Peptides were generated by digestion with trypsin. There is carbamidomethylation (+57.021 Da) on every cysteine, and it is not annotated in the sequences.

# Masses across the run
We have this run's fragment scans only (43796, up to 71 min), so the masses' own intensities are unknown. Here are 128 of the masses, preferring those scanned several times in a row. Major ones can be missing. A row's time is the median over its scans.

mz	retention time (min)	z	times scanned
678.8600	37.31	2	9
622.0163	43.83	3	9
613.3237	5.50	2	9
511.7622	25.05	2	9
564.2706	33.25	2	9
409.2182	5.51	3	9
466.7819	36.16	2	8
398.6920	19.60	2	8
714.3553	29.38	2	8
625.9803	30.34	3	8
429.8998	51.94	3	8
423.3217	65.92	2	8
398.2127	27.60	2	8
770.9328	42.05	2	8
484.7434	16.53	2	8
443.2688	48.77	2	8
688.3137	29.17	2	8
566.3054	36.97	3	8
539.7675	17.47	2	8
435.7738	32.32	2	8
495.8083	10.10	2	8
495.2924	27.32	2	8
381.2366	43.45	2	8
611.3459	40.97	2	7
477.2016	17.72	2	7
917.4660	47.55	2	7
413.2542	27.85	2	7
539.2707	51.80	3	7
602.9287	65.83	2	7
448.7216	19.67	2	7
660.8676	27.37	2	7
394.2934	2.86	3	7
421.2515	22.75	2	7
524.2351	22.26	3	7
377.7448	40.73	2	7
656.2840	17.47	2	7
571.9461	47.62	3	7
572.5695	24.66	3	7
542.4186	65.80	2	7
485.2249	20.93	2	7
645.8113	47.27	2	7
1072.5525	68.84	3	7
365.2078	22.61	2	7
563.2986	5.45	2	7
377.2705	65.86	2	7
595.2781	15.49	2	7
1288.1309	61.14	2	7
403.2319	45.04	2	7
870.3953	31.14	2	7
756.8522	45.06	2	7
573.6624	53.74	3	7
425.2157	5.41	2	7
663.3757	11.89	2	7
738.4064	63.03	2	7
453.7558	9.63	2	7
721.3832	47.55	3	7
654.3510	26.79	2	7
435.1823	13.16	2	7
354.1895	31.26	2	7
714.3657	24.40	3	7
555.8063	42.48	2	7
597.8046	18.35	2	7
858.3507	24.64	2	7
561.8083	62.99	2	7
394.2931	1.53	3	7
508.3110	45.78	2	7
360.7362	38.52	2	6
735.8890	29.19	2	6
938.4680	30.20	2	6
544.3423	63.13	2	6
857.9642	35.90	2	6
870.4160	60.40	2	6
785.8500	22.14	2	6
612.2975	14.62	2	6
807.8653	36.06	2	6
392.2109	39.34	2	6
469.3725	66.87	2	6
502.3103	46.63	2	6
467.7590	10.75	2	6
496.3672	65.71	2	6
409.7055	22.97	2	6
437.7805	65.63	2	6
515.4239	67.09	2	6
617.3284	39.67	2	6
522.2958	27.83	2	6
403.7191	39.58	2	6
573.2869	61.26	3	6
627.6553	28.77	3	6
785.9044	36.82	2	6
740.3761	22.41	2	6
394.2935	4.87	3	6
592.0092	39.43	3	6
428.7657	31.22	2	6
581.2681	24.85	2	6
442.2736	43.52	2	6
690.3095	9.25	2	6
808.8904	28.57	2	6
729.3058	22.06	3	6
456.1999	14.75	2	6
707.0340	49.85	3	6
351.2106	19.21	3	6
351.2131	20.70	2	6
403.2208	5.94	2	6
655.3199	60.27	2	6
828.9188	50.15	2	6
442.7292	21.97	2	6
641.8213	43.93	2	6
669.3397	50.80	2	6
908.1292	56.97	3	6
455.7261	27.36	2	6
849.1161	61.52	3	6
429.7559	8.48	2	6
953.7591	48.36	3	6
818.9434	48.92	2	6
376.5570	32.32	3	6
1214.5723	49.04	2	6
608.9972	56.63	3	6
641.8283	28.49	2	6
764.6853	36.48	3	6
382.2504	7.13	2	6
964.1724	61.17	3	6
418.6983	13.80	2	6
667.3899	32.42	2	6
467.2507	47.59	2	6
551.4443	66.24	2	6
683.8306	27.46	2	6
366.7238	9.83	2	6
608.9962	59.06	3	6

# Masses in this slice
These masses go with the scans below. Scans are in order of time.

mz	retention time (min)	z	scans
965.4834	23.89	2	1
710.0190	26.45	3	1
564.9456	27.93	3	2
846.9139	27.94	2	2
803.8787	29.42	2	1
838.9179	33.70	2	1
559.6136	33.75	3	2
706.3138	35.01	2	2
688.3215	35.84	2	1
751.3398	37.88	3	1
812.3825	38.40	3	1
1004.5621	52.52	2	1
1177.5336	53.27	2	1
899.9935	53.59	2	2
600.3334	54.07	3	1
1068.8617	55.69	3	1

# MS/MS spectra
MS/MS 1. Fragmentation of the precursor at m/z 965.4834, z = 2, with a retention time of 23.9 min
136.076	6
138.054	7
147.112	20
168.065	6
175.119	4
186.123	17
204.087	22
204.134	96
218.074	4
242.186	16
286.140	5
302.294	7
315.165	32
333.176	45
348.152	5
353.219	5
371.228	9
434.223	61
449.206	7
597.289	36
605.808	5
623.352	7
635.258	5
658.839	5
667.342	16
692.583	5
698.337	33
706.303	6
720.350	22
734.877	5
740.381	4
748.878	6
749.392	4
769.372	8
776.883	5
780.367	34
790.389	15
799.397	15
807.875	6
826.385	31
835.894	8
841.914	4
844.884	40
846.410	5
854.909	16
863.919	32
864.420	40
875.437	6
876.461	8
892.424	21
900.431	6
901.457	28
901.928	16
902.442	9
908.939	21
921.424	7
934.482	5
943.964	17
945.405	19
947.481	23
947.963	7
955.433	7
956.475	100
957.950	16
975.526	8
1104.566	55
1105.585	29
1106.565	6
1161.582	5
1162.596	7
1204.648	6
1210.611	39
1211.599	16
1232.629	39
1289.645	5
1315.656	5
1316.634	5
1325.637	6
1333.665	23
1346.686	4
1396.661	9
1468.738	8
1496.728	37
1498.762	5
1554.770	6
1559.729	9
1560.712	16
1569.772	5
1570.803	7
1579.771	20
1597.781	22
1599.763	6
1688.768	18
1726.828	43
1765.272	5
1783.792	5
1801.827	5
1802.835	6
Rank 1: IKEYADRVEGATYTEGK
Certainty: 99%
Explained peaks: y1 (147.112) | y2 (204.134) | y3 (333.176) | y4 (434.223) | y5 (597.289) | y6 (698.337) | y7 (769.372) | y8 (826.385) | y9 (955.433) | y11 (1210.611) | y11^2 (605.808) | y12 (1325.637) | y13 (1396.661) | y14 (1559.729) | y14^2 (780.367) | y15 (1688.768) | y15^2 (844.884) | y16^2 (908.939) | b2 (242.186) | b3 (371.228) | b6 (720.350) | b7 (876.461) | b8 (975.526) | b9 (1104.566) | b10 (1161.582) | b11 (1232.629) | b12 (1333.665) | b12^2 (667.342) | b13 (1496.728) | b13^2 (748.878) | b14 (1597.781) | b14^2 (799.397) | b15 (1726.828) | b15^2 (863.919) | b16^2 (892.424) | y2-H2O (186.123) | y3-H2O (315.165) | y15-H2O^2 (835.894) | y16-NH3^2 (900.431) | b3-H2O (353.219) | b12-H2O (1315.656) | b12-NH3 (1316.634) | b12-NH3^2 (658.839) | b14-H2O (1579.771) | b14-H2O^2 (790.389) | b15-H2O^2 (854.909) | a13 (1468.738) | precursor-H2O^2 (956.475) | int. VEG (286.140) | immonium Y (136.076) | b15^2 iso1 (864.420)

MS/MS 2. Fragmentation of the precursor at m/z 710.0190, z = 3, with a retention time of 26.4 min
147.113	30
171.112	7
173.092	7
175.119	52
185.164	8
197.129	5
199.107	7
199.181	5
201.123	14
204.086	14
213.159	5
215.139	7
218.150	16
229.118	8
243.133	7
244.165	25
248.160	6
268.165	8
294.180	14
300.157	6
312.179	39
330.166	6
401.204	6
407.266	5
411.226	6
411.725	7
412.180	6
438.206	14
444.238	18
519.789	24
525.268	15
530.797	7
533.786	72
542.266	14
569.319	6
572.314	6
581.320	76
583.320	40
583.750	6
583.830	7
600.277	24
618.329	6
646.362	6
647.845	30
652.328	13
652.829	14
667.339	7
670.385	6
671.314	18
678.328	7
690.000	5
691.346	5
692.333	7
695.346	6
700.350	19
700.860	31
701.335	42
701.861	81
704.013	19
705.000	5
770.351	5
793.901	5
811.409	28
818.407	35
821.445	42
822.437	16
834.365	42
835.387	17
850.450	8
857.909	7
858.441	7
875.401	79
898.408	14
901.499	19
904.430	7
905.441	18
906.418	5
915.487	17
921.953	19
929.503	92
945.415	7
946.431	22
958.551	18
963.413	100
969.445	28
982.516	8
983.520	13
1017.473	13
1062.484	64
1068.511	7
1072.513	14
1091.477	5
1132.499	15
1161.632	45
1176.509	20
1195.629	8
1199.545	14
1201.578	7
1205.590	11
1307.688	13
Rank 1: ERGITISTAHVEYETEHR
Certainty: 99%
Explained peaks: y1 (175.119) | y2 (312.179) | y4 (542.266) | y5 (671.314) | y6 (834.365) | y7 (963.413) | y8 (1062.484) | y9 (1199.545) | y9^2 (600.277) | y16^2 (921.953) | b6 (670.385) | b9 (929.503) | b10^2 (533.786) | b11^2 (583.320) | b12^2 (647.845) | b14^2 (793.901) | y7-H2O (945.415) | b10-NH3^2 (525.268) | precursor-H2O^3 (704.013)

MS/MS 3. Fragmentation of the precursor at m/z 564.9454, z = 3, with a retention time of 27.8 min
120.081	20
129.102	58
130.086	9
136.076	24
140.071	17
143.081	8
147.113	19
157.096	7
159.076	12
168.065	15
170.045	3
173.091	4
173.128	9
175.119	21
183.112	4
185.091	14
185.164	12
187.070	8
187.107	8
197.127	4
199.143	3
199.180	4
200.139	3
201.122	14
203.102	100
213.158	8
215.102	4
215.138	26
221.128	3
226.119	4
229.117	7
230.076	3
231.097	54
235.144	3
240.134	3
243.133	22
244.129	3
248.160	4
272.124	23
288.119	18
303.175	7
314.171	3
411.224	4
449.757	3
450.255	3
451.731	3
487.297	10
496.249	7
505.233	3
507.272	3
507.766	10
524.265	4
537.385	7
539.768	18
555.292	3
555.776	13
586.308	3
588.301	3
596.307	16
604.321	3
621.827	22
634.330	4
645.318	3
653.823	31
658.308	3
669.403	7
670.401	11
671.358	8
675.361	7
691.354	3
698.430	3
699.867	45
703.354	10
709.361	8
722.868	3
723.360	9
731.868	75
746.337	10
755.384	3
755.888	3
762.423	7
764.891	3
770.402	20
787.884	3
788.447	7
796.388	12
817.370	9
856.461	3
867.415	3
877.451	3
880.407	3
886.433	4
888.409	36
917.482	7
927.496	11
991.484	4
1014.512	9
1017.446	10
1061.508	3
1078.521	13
Rank 1: TEGVDLSNDKM[+15.9949]ALQR
Certainty: 99%
Explained peaks: y1 (175.119) | y2 (303.175) | y4 (487.297) | y5 (634.330) | y6 (762.423) | y7 (877.451) | y8 (991.484) | y8^2 (496.249) | y9 (1078.521) | y9^2 (539.768) | y10^2 (596.307) | y11^2 (653.823) | y12^2 (703.354) | y13^2 (731.868) | y14^2 (796.388) | b2 (231.097) | b3 (288.119) | y6-CH4SO (698.430) | y8-CH4SO (927.496) | y9-NH3 (1061.508) | y9-CH4SO^2 (507.766) | y11-NH3^2 (645.318) | y12-CH4SO^2 (671.358) | y13-CH4SO^2 (699.867) | y13-H2O^2 (722.868) | y13-NH3^2 (723.360) | y14-NH3^2 (787.884) | a2 (203.102) | int. GVD (272.124)

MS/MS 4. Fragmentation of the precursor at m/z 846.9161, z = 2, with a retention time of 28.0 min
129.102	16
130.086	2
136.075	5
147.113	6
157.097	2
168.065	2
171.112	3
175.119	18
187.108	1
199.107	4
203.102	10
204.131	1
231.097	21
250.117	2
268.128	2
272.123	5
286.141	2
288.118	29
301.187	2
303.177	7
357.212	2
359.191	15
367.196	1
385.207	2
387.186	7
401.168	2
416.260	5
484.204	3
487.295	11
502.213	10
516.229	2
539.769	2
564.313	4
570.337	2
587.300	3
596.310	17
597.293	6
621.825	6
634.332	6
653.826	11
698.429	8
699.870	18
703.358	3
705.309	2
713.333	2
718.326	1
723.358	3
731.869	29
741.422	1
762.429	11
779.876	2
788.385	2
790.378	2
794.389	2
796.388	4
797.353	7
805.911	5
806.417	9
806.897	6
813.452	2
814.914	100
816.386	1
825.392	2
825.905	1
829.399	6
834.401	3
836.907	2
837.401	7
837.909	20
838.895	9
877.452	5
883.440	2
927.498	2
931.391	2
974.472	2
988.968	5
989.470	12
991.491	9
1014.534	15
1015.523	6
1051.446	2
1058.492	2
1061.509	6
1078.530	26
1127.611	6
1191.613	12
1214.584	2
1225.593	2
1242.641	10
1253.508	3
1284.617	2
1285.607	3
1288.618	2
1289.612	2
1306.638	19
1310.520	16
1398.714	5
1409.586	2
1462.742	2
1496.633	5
Same neutral mass as scan 3, at another charge and at about the same time. Recurring here: that scan's y8, y9, y9^2, y10^2, y11^2, y12^2, y13^2 and y14^2.
Rank 1: TEGVDLSNDKM[+15.9949]ALQR
Certainty: 99%
Explained peaks: y1 (175.119) | y2 (303.177) | y3 (416.260) | y4 (487.295) | y5 (634.332) | y6 (762.429) | y7 (877.452) | y8 (991.491) | y9 (1078.530) | y9^2 (539.769) | y10 (1191.613) | y10^2 (596.310) | y11 (1306.638) | y11^2 (653.826) | y12^2 (703.358) | y13 (1462.742) | y13^2 (731.869) | y14^2 (796.388) | b2 (231.097) | b3 (288.118) | b4 (387.186) | b5 (502.213) | b9 (931.391) | y5-CH4SO (570.337) | y6-CH4SO (698.429) | y7-CH4SO (813.452) | y8-CH4SO (927.498) | y8-NH3 (974.472) | y9-CH4SO (1014.534) | y9-NH3 (1061.509) | y10-CH4SO (1127.611) | y10-CH4SO^2 (564.313) | y10-H2O^2 (587.300) | y11-CH4SO (1242.641) | y11-H2O (1288.618) | y11-NH3 (1289.612) | y11-CH4SO^2 (621.825) | y13-CH4SO^2 (699.870) | y13-NH3^2 (723.358) | b5-H2O (484.204) | b6-H2O (597.293) | a2 (203.102) | a4 (359.191) | precursor-CH4SO^2 (814.914) | precursor-H2O^2 (837.909) | int. GV-CO (129.102) | int. GV (157.097) | int. EGV-H2O (268.128) | int. GVD (272.123) | int. EGV (286.141) | int. GVDL (385.207) | int. EGVD (401.168)

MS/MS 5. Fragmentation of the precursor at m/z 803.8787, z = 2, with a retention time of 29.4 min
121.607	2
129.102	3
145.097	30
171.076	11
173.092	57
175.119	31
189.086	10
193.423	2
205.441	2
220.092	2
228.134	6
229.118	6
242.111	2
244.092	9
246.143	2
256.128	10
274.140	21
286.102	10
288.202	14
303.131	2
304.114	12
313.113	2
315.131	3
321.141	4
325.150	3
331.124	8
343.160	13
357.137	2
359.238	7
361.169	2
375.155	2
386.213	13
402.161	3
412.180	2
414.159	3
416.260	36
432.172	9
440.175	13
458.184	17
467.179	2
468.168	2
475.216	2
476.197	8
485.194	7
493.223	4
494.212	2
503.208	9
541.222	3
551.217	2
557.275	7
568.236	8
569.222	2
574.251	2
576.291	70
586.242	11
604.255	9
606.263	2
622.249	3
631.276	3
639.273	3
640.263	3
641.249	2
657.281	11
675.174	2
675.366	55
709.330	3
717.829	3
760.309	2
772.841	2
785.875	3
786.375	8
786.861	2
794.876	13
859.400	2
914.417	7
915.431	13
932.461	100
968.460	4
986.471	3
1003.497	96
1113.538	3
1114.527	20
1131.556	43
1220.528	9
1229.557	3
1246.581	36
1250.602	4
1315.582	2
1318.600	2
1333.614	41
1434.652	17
Rank 1: TATSDQAQEVCGAIR
Certainty: 99%
Explained peaks: y1 (175.119) | y2 (288.202) | y3 (359.238) | y4 (416.260) | y5 (576.291) | y8 (932.461) | y9 (1003.497) | y10 (1131.556) | y11 (1246.581) | y12 (1333.614) | y13 (1434.652) | y13^2 (717.829) | b2 (173.092) | b3 (274.140) | b4 (361.169) | b5 (476.197) | b6 (604.255) | y8-NH3 (915.431) | y9-NH3 (986.471) | y10-H2O (1113.538) | y10-NH3 (1114.527) | y10-H2O^2 (557.275) | y11-NH3 (1229.557) | b3-H2O (256.128) | b4-H2O (343.160) | b5-H2O (458.184) | b6-H2O (586.242) | b7-H2O (657.281) | a2 (145.097) | a3 (246.143) | precursor-H2O^2 (794.876) | int. TS-H2O (171.076) | int. TS (189.086) | int. EV (229.118) | int. DQ (244.092) | int. TSD-H2O (286.102) | int. TSD (304.114) | int. SDQ-H2O (313.113) | int. DQA (315.131) | int. SDQ (331.124) | int. SDQA (402.161) | int. TSDQ (432.172)

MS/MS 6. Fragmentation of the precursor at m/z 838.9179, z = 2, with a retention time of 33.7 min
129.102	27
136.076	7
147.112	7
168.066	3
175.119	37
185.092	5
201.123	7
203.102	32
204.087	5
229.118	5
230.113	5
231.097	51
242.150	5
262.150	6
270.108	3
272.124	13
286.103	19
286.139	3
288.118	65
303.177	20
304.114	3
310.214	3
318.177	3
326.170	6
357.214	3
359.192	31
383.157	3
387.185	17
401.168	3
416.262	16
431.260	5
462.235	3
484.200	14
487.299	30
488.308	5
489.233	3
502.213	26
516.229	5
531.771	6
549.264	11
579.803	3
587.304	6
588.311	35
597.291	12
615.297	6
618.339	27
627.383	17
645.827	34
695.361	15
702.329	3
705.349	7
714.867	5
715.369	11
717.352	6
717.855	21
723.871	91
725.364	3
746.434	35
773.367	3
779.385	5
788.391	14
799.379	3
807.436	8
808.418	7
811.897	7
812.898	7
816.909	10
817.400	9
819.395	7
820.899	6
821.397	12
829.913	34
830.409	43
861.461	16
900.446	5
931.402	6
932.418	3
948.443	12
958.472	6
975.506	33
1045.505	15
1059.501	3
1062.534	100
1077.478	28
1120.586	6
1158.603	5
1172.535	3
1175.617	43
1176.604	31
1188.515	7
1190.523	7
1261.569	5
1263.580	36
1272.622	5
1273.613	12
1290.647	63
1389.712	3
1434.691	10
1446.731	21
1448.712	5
Compared with scan 3, the neutral mass is about 15.99 Da lighter. The peaks in common include scan 3's b2, b3, y1, y2 and y4. Shifted by that mass: scan 3's y5 to 618.339, y6 to 746.434, y7 to 861.461, y8 to 975.506, y9 to 1062.534.
Rank 1: TEGVDLSNDKMALQR
Certainty: 99%
Explained peaks: y1 (175.119) | y2 (303.177) | y3 (416.262) | y4 (487.299) | y5 (618.339) | y6 (746.434) | y7 (861.461) | y8 (975.506) | y9 (1062.534) | y9^2 (531.771) | y10 (1175.617) | y10^2 (588.311) | y11 (1290.647) | y11^2 (645.827) | y12 (1389.712) | y12^2 (695.361) | y13 (1446.731) | y13^2 (723.871) | y14^2 (788.391) | b2 (231.097) | b3 (288.118) | b4 (387.185) | b5 (502.213) | b6 (615.297) | b7 (702.329) | b9 (931.402) | b10 (1059.501) | b11 (1190.523) | b12 (1261.569) | y8-NH3 (958.472) | y9-NH3 (1045.505) | y10-NH3^2 (579.803) | y11-NH3 (1273.613) | y13-H2O^2 (714.867) | y14-H2O^2 (779.385) | b3-H2O (270.108) | b5-H2O (484.200) | b6-H2O (597.291) | a2 (203.102) | a4 (359.192) | a6 (587.304) | precursor-H2O^2 (829.913) | precursor-NH3^2 (830.409) | int. LS (201.123) | int. DL (229.118) | int. LQ (242.150) | int. GVD (272.124) | int. EGV (286.139) | int. EGVD (401.168)

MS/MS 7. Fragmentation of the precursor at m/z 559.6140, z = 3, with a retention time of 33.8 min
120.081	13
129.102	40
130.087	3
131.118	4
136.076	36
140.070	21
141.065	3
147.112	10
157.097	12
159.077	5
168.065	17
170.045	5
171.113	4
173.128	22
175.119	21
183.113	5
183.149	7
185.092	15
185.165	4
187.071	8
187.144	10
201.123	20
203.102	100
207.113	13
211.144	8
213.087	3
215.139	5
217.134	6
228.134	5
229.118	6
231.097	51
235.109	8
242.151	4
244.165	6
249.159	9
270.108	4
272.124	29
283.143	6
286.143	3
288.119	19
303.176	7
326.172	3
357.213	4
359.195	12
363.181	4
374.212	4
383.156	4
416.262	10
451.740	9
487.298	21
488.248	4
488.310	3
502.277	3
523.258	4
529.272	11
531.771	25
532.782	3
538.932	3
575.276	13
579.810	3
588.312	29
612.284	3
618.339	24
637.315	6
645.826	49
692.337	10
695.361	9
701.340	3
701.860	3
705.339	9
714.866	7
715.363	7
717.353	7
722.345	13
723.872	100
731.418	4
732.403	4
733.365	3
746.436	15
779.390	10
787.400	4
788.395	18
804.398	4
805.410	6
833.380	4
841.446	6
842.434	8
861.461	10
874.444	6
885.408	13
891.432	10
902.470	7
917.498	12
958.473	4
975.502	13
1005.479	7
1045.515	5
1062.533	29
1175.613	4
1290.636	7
Same neutral mass as scan 6, in a different charge state and at about the same time. Shared peaks include scan 6's y9^2, y10, y10^2, y11, y11^2, y12^2, y13^2 and y14^2.
Rank 1: TEGVDLSNDKMALQR
Certainty: 99%
Explained peaks: y1 (175.119) | y2 (303.176) | y3 (416.262) | y4 (487.298) | y5 (618.339) | y6 (746.436) | y7 (861.461) | y8 (975.502) | y9 (1062.533) | y9^2 (531.771) | y10 (1175.613) | y10^2 (588.312) | y11 (1290.636) | y11^2 (645.826) | y12^2 (695.361) | y13^2 (723.872) | y14^2 (788.395) | b2 (231.097) | b3 (288.119) | y8-NH3 (958.473) | y9-NH3 (1045.515) | y9-NH3^2 (523.258) | y11-NH3^2 (637.315) | y13-H2O^2 (714.866) | y13-NH3^2 (715.363) | y14-H2O^2 (779.390) | b2-H2O (213.087) | b3-H2O (270.108) | a2 (203.102) | int. GV-CO (129.102) | int. GV (157.097) | int. EG-CO (159.077) | int. LS-CO (173.128) | int. LS-H2O (183.113) | int. EG (187.071) | int. LS (201.123) | int. DL (229.118) | int. LQ (242.151) | int. GVD (272.124)

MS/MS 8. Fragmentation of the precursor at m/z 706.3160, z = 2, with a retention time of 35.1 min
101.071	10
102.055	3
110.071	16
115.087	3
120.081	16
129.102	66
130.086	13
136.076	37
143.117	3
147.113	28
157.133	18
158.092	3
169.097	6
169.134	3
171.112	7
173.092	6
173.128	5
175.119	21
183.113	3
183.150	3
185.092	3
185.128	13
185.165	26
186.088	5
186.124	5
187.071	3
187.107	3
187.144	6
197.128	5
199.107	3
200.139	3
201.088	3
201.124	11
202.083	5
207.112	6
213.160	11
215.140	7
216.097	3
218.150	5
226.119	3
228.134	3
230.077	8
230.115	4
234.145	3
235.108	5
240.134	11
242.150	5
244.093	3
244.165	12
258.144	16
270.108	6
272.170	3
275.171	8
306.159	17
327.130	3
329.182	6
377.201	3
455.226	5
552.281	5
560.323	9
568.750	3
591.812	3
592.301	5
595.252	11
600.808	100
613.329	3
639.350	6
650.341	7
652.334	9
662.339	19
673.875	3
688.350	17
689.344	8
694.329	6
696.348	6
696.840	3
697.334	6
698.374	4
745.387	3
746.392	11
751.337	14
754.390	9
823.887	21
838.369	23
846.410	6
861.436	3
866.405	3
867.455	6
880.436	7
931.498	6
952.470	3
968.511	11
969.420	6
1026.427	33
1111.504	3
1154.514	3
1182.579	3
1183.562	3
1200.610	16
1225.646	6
Rank 1: unknown

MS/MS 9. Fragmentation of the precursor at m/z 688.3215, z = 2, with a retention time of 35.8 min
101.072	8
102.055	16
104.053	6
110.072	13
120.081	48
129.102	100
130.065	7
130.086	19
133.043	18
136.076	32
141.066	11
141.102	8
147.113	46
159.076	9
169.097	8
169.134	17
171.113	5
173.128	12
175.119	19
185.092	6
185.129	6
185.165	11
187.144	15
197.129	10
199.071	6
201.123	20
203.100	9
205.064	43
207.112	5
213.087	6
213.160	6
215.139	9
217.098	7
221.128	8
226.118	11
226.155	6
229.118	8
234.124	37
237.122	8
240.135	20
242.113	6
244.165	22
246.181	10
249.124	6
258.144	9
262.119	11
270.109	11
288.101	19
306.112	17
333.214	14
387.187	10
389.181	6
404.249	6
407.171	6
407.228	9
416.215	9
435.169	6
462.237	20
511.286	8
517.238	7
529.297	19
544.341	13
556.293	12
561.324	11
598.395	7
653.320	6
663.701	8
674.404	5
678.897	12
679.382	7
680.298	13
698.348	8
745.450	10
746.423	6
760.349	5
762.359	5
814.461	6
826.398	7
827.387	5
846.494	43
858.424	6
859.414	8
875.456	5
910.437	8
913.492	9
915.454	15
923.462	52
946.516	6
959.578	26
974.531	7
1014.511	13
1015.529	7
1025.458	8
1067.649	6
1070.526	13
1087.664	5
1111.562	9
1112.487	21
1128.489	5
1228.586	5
Rank 1: M[+15.9949]GTFPQYQYPK
Certainty: 99%
Explained peaks: y1 (147.113) | y2 (244.165) | y3 (407.228) | y5 (698.348) | y6 (826.398) | y7 (923.462) | y7^2 (462.237) | y8 (1070.526) | y10 (1228.586) | b2 (205.064) | b3 (306.112) | y1-H2O (129.102) | y1-NH3 (130.086) | y2-H2O (226.155) | b2-CH4SO (141.066) | b3-CH4SO (242.113) | b3-H2O (288.101) | b4-CH4SO (389.181) | b4-H2O (435.169) | int. PQYQ (517.238) | immonium Q (101.072) | immonium M (104.053) | immonium F (120.081) | immonium Y (136.076)

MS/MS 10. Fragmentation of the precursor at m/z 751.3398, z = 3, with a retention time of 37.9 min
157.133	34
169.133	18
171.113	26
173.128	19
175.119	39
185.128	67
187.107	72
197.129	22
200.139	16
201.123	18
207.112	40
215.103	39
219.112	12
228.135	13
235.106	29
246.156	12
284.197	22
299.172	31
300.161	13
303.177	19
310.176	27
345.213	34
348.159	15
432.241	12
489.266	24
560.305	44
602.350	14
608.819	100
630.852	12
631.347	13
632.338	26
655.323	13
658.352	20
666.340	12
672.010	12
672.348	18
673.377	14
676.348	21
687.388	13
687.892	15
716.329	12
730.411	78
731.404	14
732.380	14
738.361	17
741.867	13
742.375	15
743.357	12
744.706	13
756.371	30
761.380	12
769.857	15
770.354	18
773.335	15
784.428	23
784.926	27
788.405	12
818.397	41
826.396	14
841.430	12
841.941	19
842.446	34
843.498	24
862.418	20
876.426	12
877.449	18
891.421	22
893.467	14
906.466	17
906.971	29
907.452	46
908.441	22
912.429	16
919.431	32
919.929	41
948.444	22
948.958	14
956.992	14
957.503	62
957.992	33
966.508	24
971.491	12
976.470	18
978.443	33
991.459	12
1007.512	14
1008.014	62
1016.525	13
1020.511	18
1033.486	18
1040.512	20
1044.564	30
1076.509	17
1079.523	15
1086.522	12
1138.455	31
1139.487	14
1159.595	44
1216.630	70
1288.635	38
Rank 1: AFEHGITPIM[+15.9949]CCGESLEQR as its M+1 isotope
Certainty: 90%
Explained peaks: y1 (175.119) | y2 (303.177) | y5 (632.338) | y6 (761.380) | y7 (818.397) | y8 (978.443) | y9 (1138.455) | b2 (219.112) | b3 (348.159) | b6 (655.323) | b7 (756.371) | b9 (966.508) | y6-H2O (743.357) | b7-H2O (738.361)

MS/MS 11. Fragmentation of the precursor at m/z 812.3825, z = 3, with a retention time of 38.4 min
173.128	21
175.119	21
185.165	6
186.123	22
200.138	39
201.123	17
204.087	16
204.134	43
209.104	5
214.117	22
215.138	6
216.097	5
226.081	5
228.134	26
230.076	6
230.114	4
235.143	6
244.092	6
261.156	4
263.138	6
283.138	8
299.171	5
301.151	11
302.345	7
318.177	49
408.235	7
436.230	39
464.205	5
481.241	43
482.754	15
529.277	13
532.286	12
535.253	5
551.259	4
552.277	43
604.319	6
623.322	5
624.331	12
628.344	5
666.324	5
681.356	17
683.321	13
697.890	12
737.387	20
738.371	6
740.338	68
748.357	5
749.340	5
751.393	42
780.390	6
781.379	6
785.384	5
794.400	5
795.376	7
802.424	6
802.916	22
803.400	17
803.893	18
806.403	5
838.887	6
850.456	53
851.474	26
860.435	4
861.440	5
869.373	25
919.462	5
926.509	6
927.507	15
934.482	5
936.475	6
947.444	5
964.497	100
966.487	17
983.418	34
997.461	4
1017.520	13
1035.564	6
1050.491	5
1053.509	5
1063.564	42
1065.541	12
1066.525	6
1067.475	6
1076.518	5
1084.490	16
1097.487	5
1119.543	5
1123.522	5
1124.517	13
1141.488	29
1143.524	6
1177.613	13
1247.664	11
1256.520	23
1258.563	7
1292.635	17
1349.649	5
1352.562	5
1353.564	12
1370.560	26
Rank 1: NIAHPAFVNVNDGTNEGMAYNGK as its M+2 isotope
Certainty: 99%
Explained peaks: y2 (204.134) | y3 (318.177) | y4 (481.241) | y5 (552.277) | y6 (683.321) | y7 (740.338) | y8 (869.373) | y9 (983.418) | y11 (1141.488) | y12 (1256.520) | y13 (1370.560) | b2 (228.134) | b3 (299.171) | b4 (436.230) | b6 (604.319) | b7 (751.393) | b8 (850.456) | b9 (964.497) | b9^2 (482.754) | b10 (1063.564) | b10^2 (532.286) | b11 (1177.613) | b12 (1292.635) | b13 (1349.649) | y2-H2O (186.123) | y3-NH3 (301.151) | y5-NH3 (535.253) | y13-H2O (1352.562) | b13-H2O^2 (666.324) | b16-NH3^2 (838.887) | a2 (200.138) | a4 (408.235) | a10 (1035.564) | int. AH (209.104) | int. VN (214.117) | int. TN (216.097) | int. NE-H2O (226.081) | int. ND (230.076) | int. NE (244.092) | int. PAFVN (529.277) | int. PAFVNV (628.344) | y13-H2O iso1 (1353.564)

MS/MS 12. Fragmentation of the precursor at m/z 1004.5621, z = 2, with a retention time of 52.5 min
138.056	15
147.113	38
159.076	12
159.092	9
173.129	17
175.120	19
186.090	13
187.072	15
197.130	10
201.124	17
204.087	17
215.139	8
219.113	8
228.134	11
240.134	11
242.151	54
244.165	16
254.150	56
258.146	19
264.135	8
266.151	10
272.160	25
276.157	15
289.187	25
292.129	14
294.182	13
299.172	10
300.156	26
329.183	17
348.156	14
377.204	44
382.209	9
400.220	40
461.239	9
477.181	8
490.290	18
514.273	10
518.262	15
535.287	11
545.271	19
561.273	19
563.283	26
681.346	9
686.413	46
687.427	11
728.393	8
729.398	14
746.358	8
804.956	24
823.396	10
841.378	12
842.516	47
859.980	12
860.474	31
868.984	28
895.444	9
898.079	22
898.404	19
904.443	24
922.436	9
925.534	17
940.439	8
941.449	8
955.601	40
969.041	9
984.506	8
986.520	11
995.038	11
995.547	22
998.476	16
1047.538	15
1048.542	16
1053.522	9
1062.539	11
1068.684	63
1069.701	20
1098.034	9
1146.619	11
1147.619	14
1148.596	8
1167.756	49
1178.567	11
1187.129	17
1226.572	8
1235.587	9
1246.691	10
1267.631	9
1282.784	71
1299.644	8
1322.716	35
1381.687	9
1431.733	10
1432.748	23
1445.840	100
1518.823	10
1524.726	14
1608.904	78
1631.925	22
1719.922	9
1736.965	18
Rank 1: ASIQYYDVIIRPVITEK
Certainty: 99%
Explained peaks: y1 (147.113) | y2 (276.157) | y3 (377.204) | y4 (490.290) | y6 (686.413) | y7 (842.516) | y8 (955.601) | y9 (1068.684) | y10 (1167.756) | y11 (1282.784) | y12 (1445.840) | y13 (1608.904) | y13^2 (804.956) | y14 (1736.965) | y14^2 (868.984) | y15^2 (925.534) | y16^2 (969.041) | b2 (159.076) | b3 (272.160) | b4 (400.220) | b5 (563.283) | b7 (841.378) | b8 (940.439) | b9 (1053.522) | b11 (1322.716) | b13 (1518.823) | b14 (1631.925) | y2-H2O (258.146) | y14-NH3 (1719.922) | y14-H2O^2 (859.980) | y14-NH3^2 (860.474) | b3-H2O (254.150) | b4-H2O (382.209) | b5-H2O (545.271) | b8-H2O (922.436) | b10-H2O (1148.596) | a3 (244.165) | a5 (535.287) | precursor-H2O^2 (995.547) | int. SI-CO (173.129) | int. PV (197.130) | int. SI (201.124) | int. IT (215.139) | int. IQ (242.151) | int. QY-CO (264.135) | int. QY (292.129) | int. SIQ (329.183) | b8 iso1 (941.449)

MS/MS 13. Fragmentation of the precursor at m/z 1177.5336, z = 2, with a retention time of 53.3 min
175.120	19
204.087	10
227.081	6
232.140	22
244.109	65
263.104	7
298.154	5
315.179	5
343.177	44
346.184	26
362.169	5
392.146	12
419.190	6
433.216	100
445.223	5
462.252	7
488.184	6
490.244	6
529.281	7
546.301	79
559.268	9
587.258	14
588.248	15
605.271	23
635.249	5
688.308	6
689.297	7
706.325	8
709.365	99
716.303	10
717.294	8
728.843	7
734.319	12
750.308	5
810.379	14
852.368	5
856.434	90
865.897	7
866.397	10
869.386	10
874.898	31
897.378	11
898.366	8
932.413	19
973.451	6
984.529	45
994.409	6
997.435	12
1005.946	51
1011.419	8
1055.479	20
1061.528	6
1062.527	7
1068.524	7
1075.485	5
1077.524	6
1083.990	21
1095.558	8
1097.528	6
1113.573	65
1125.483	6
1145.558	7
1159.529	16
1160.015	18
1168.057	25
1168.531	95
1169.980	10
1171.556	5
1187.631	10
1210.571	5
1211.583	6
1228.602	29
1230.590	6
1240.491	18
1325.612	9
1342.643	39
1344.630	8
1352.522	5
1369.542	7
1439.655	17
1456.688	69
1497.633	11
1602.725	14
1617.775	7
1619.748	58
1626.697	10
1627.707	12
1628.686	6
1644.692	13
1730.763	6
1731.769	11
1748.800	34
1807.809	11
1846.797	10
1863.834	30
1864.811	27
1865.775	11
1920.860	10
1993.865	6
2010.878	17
Rank 1: WGVFDEYNNDEKFYLSNGR as its M+1 isotope
Certainty: 99%
Explained peaks: y1 (175.120) | y2 (232.140) | y3 (346.184) | y4 (433.216) | y5 (546.301) | y6 (709.365) | y7 (856.434) | y8 (984.529) | y9 (1113.573) | y10 (1228.602) | y11 (1342.643) | y12 (1456.688) | y12^2 (728.843) | y13 (1619.748) | y13^2 (810.379) | y14 (1748.800) | y14^2 (874.898) | y15 (1863.834) | y15^2 (932.413) | y16 (2010.878) | y16^2 (1005.946) | y17^2 (1055.479) | y18^2 (1083.990) | b2 (244.109) | b3 (343.177) | b4 (490.244) | b5 (605.271) | b6 (734.319) | b7 (897.378) | b8 (1011.419) | b10 (1240.491) | b11 (1369.542) | b12 (1497.633) | b13 (1644.692) | b15 (1920.860) | y5-NH3 (529.281) | y9-H2O (1095.558) | y10-NH3 (1211.583) | y11-NH3 (1325.612) | y12-NH3 (1439.655) | y13-NH3 (1602.725) | y14-H2O (1730.763) | y14-NH3 (1731.769) | y14-H2O^2 (865.897) | y14-NH3^2 (866.397) | y15-NH3 (1846.797) | y16-NH3 (1993.865) | y16-NH3^2 (997.435) | y18-NH3^2 (1075.485) | b5-H2O (587.258) | b6-H2O (716.303) | b8-NH3 (994.409) | b11-NH3 (1352.522) | b13-H2O (1626.697) | a3 (315.179) | a4 (462.252) | a6 (706.325) | a7 (869.386) | precursor-NH3^2 (1168.531) | int. FD (263.104) | int. VFD (362.169) | int. FDE (392.146) | b13-H2O iso1 (1627.707)

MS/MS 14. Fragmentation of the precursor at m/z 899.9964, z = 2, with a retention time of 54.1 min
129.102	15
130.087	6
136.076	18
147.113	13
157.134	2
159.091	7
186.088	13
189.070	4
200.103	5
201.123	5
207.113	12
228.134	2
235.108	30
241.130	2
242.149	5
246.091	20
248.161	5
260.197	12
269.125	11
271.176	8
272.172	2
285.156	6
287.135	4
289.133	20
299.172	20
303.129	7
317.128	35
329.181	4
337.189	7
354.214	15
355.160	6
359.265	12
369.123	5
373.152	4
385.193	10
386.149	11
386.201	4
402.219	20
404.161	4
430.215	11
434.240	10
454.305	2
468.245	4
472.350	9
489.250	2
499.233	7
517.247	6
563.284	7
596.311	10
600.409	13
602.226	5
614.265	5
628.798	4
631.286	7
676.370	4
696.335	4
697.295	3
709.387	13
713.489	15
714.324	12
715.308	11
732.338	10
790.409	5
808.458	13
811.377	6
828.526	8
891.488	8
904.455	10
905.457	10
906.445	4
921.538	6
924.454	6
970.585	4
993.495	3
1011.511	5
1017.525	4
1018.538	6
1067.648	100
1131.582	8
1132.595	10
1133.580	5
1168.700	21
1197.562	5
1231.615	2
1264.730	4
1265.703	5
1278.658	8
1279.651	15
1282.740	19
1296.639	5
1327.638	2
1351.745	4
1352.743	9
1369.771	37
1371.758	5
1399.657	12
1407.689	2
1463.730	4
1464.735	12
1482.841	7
Rank 1: MGGALSNTPAADLGAIVIK
Certainty: 90%
Explained peaks: y1 (147.113) | y2 (260.197) | y3 (359.265) | y4 (472.350) | y6 (600.409) | y7 (713.489) | y8 (828.526) | y10 (970.585) | y11 (1067.648) | y12 (1168.700) | y13 (1282.740) | y14 (1369.771) | y15 (1482.841) | b2 (189.070) | b3 (246.091) | b4 (317.128) | b5 (430.215) | b6 (517.247) | b7 (631.286) | b8 (732.338) | b15 (1327.638) | y1-H2O (129.102) | y1-NH3 (130.087) | y13-H2O (1264.730) | y13-NH3 (1265.703) | y14-H2O (1351.745) | y14-NH3 (1352.743) | b6-H2O (499.233) | b7-NH3 (614.265) | b8-H2O (714.324) | b8-NH3 (715.308) | b9-H2O (811.377) | a4 (289.133) | a5 (402.219) | a6 (489.250) | precursor-NH3^2 (891.488) | int. GGA (186.088) | int. LS (201.123) | int. GAL (242.149) | int. GGAL (299.172) | int. SNT (303.129) | int. GALS (329.181) | int. PAAD (355.160) | int. ALSN (386.201) | int. PAADL (468.245)

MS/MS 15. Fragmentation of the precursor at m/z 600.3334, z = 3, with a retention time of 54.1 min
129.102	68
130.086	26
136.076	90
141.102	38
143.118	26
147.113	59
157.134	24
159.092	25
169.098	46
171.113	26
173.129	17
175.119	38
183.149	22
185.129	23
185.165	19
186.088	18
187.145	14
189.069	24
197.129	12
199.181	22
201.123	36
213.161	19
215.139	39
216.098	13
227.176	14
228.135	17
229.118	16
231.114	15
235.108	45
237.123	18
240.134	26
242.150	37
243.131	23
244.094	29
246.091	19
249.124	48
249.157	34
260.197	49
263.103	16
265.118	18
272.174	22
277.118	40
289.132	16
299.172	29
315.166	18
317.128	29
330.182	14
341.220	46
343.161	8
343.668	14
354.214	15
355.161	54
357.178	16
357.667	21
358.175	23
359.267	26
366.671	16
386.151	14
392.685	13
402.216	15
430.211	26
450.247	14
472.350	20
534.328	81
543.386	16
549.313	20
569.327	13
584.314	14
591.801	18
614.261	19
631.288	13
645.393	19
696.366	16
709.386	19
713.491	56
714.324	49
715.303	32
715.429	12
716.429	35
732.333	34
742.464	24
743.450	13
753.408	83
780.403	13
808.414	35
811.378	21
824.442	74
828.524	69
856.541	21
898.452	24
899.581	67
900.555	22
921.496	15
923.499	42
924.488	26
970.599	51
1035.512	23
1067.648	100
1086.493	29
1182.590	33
Same neutral mass as scan 14, in a different charge state and at about the same time. Shared peaks include scan 14's y1, y2, y3, y4, y7, y8, y10 and y11.
Rank 1: MGGALSNTPAADLGAIVIK
Certainty: 90%
Explained peaks: y1 (147.113) | y2 (260.197) | y3 (359.267) | y4 (472.350) | y5 (543.386) | y7 (713.491) | y8 (828.524) | y10 (970.599) | y11 (1067.648) | y11^2 (534.328) | b2 (189.069) | b3 (246.091) | b4 (317.128) | b5 (430.211) | b7 (631.288) | b8 (732.333) | b12 (1086.493) | y1-H2O (129.102) | y1-NH3 (130.086) | b7-NH3 (614.261) | b8-H2O (714.324) | b8-NH3 (715.303) | b9-H2O (811.378) | a4 (289.132) | a5 (402.216) | int. GGA (186.088) | int. PAA (240.134) | int. GAL (242.150) | int. GGAL (299.172) | int. LSN (315.166) | int. GAIV (341.220) | int. PAAD (355.161) | int. ADLG (357.178)
Probably mixed in: EFVAGFVQFR [z=2] - y1 (175.119) | b2 (277.118) | y3 (450.247) | y4 (549.313) | y6 (753.408) | y7 (824.442)

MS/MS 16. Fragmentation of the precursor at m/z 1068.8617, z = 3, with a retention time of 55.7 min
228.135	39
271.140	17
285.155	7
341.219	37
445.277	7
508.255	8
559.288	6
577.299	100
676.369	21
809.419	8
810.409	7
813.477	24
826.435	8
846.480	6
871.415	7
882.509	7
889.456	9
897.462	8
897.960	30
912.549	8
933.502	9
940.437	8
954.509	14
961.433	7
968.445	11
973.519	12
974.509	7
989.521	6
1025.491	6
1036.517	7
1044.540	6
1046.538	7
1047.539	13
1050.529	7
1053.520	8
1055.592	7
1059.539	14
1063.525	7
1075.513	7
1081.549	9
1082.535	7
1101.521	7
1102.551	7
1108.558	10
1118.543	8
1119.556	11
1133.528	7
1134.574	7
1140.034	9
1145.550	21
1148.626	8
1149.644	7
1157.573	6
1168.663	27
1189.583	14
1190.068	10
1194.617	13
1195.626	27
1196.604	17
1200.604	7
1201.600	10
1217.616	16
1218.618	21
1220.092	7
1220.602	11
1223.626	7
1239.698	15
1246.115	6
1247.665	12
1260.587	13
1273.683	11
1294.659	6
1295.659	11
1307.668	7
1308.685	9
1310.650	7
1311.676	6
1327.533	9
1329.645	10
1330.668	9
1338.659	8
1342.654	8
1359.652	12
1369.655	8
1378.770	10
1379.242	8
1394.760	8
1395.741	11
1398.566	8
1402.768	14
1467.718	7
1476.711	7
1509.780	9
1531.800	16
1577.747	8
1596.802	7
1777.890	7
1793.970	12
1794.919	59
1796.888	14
Rank 1: NGVIEEALVETIGCSGMTHSAAM[+15.9949]AAEILQGK as its M+1 isotope
Certainty: 75%
Other possibilities: NGVIEEALVETIGCSGM[+15.9949]THSAAMAAEILQGK as its M+1 isotope - 5%
The doubt is over which residue is modified.
Explained peaks (first sequence): y4 (445.277) | y10 (1047.539) | y13 (1342.654) | y19^2 (968.445) | y21^2 (1075.513) | y22^2 (1140.034) | y23^2 (1189.583) | y24^2 (1246.115) | b3 (271.140) | b8 (826.435) | y23-CH4SO^2 (1157.573) | b8-NH3 (809.419) | b10-H2O (1036.517) | b13-H2O (1307.668) | b13-NH3 (1308.685) | b14-H2O (1467.718)

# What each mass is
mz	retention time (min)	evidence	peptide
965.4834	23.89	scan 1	IKEYADRVEGATYTEGK
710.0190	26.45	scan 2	ERGITISTAHVEYETEHR
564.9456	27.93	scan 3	TEGVDLSNDKM[+15.9949]ALQR
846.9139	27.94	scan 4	TEGVDLSNDKM[+15.9949]ALQR
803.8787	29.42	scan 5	TATSDQAQEVCGAIR
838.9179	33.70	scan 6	TEGVDLSNDKMALQR
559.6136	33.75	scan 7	TEGVDLSNDKMALQR
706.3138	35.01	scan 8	unknown
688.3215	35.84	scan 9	M[+15.9949]GTFPQYQYPK
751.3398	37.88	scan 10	AFEHGITPIM[+15.9949]CCGESLEQR as its M+1 isotope
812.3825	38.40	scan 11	NIAHPAFVNVNDGTNEGMAYNGK as its M+2 isotope
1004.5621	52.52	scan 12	ASIQYYDVIIRPVITEK
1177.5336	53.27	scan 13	WGVFDEYNNDEKFYLSNGR as its M+1 isotope
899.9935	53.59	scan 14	MGGALSNTPAADLGAIVIK
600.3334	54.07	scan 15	MGGALSNTPAADLGAIVIK
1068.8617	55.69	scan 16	NGVIEEALVETIGCSGMTHSAAM[+15.9949]AAEILQGK as its M+1 isotope (uncertain)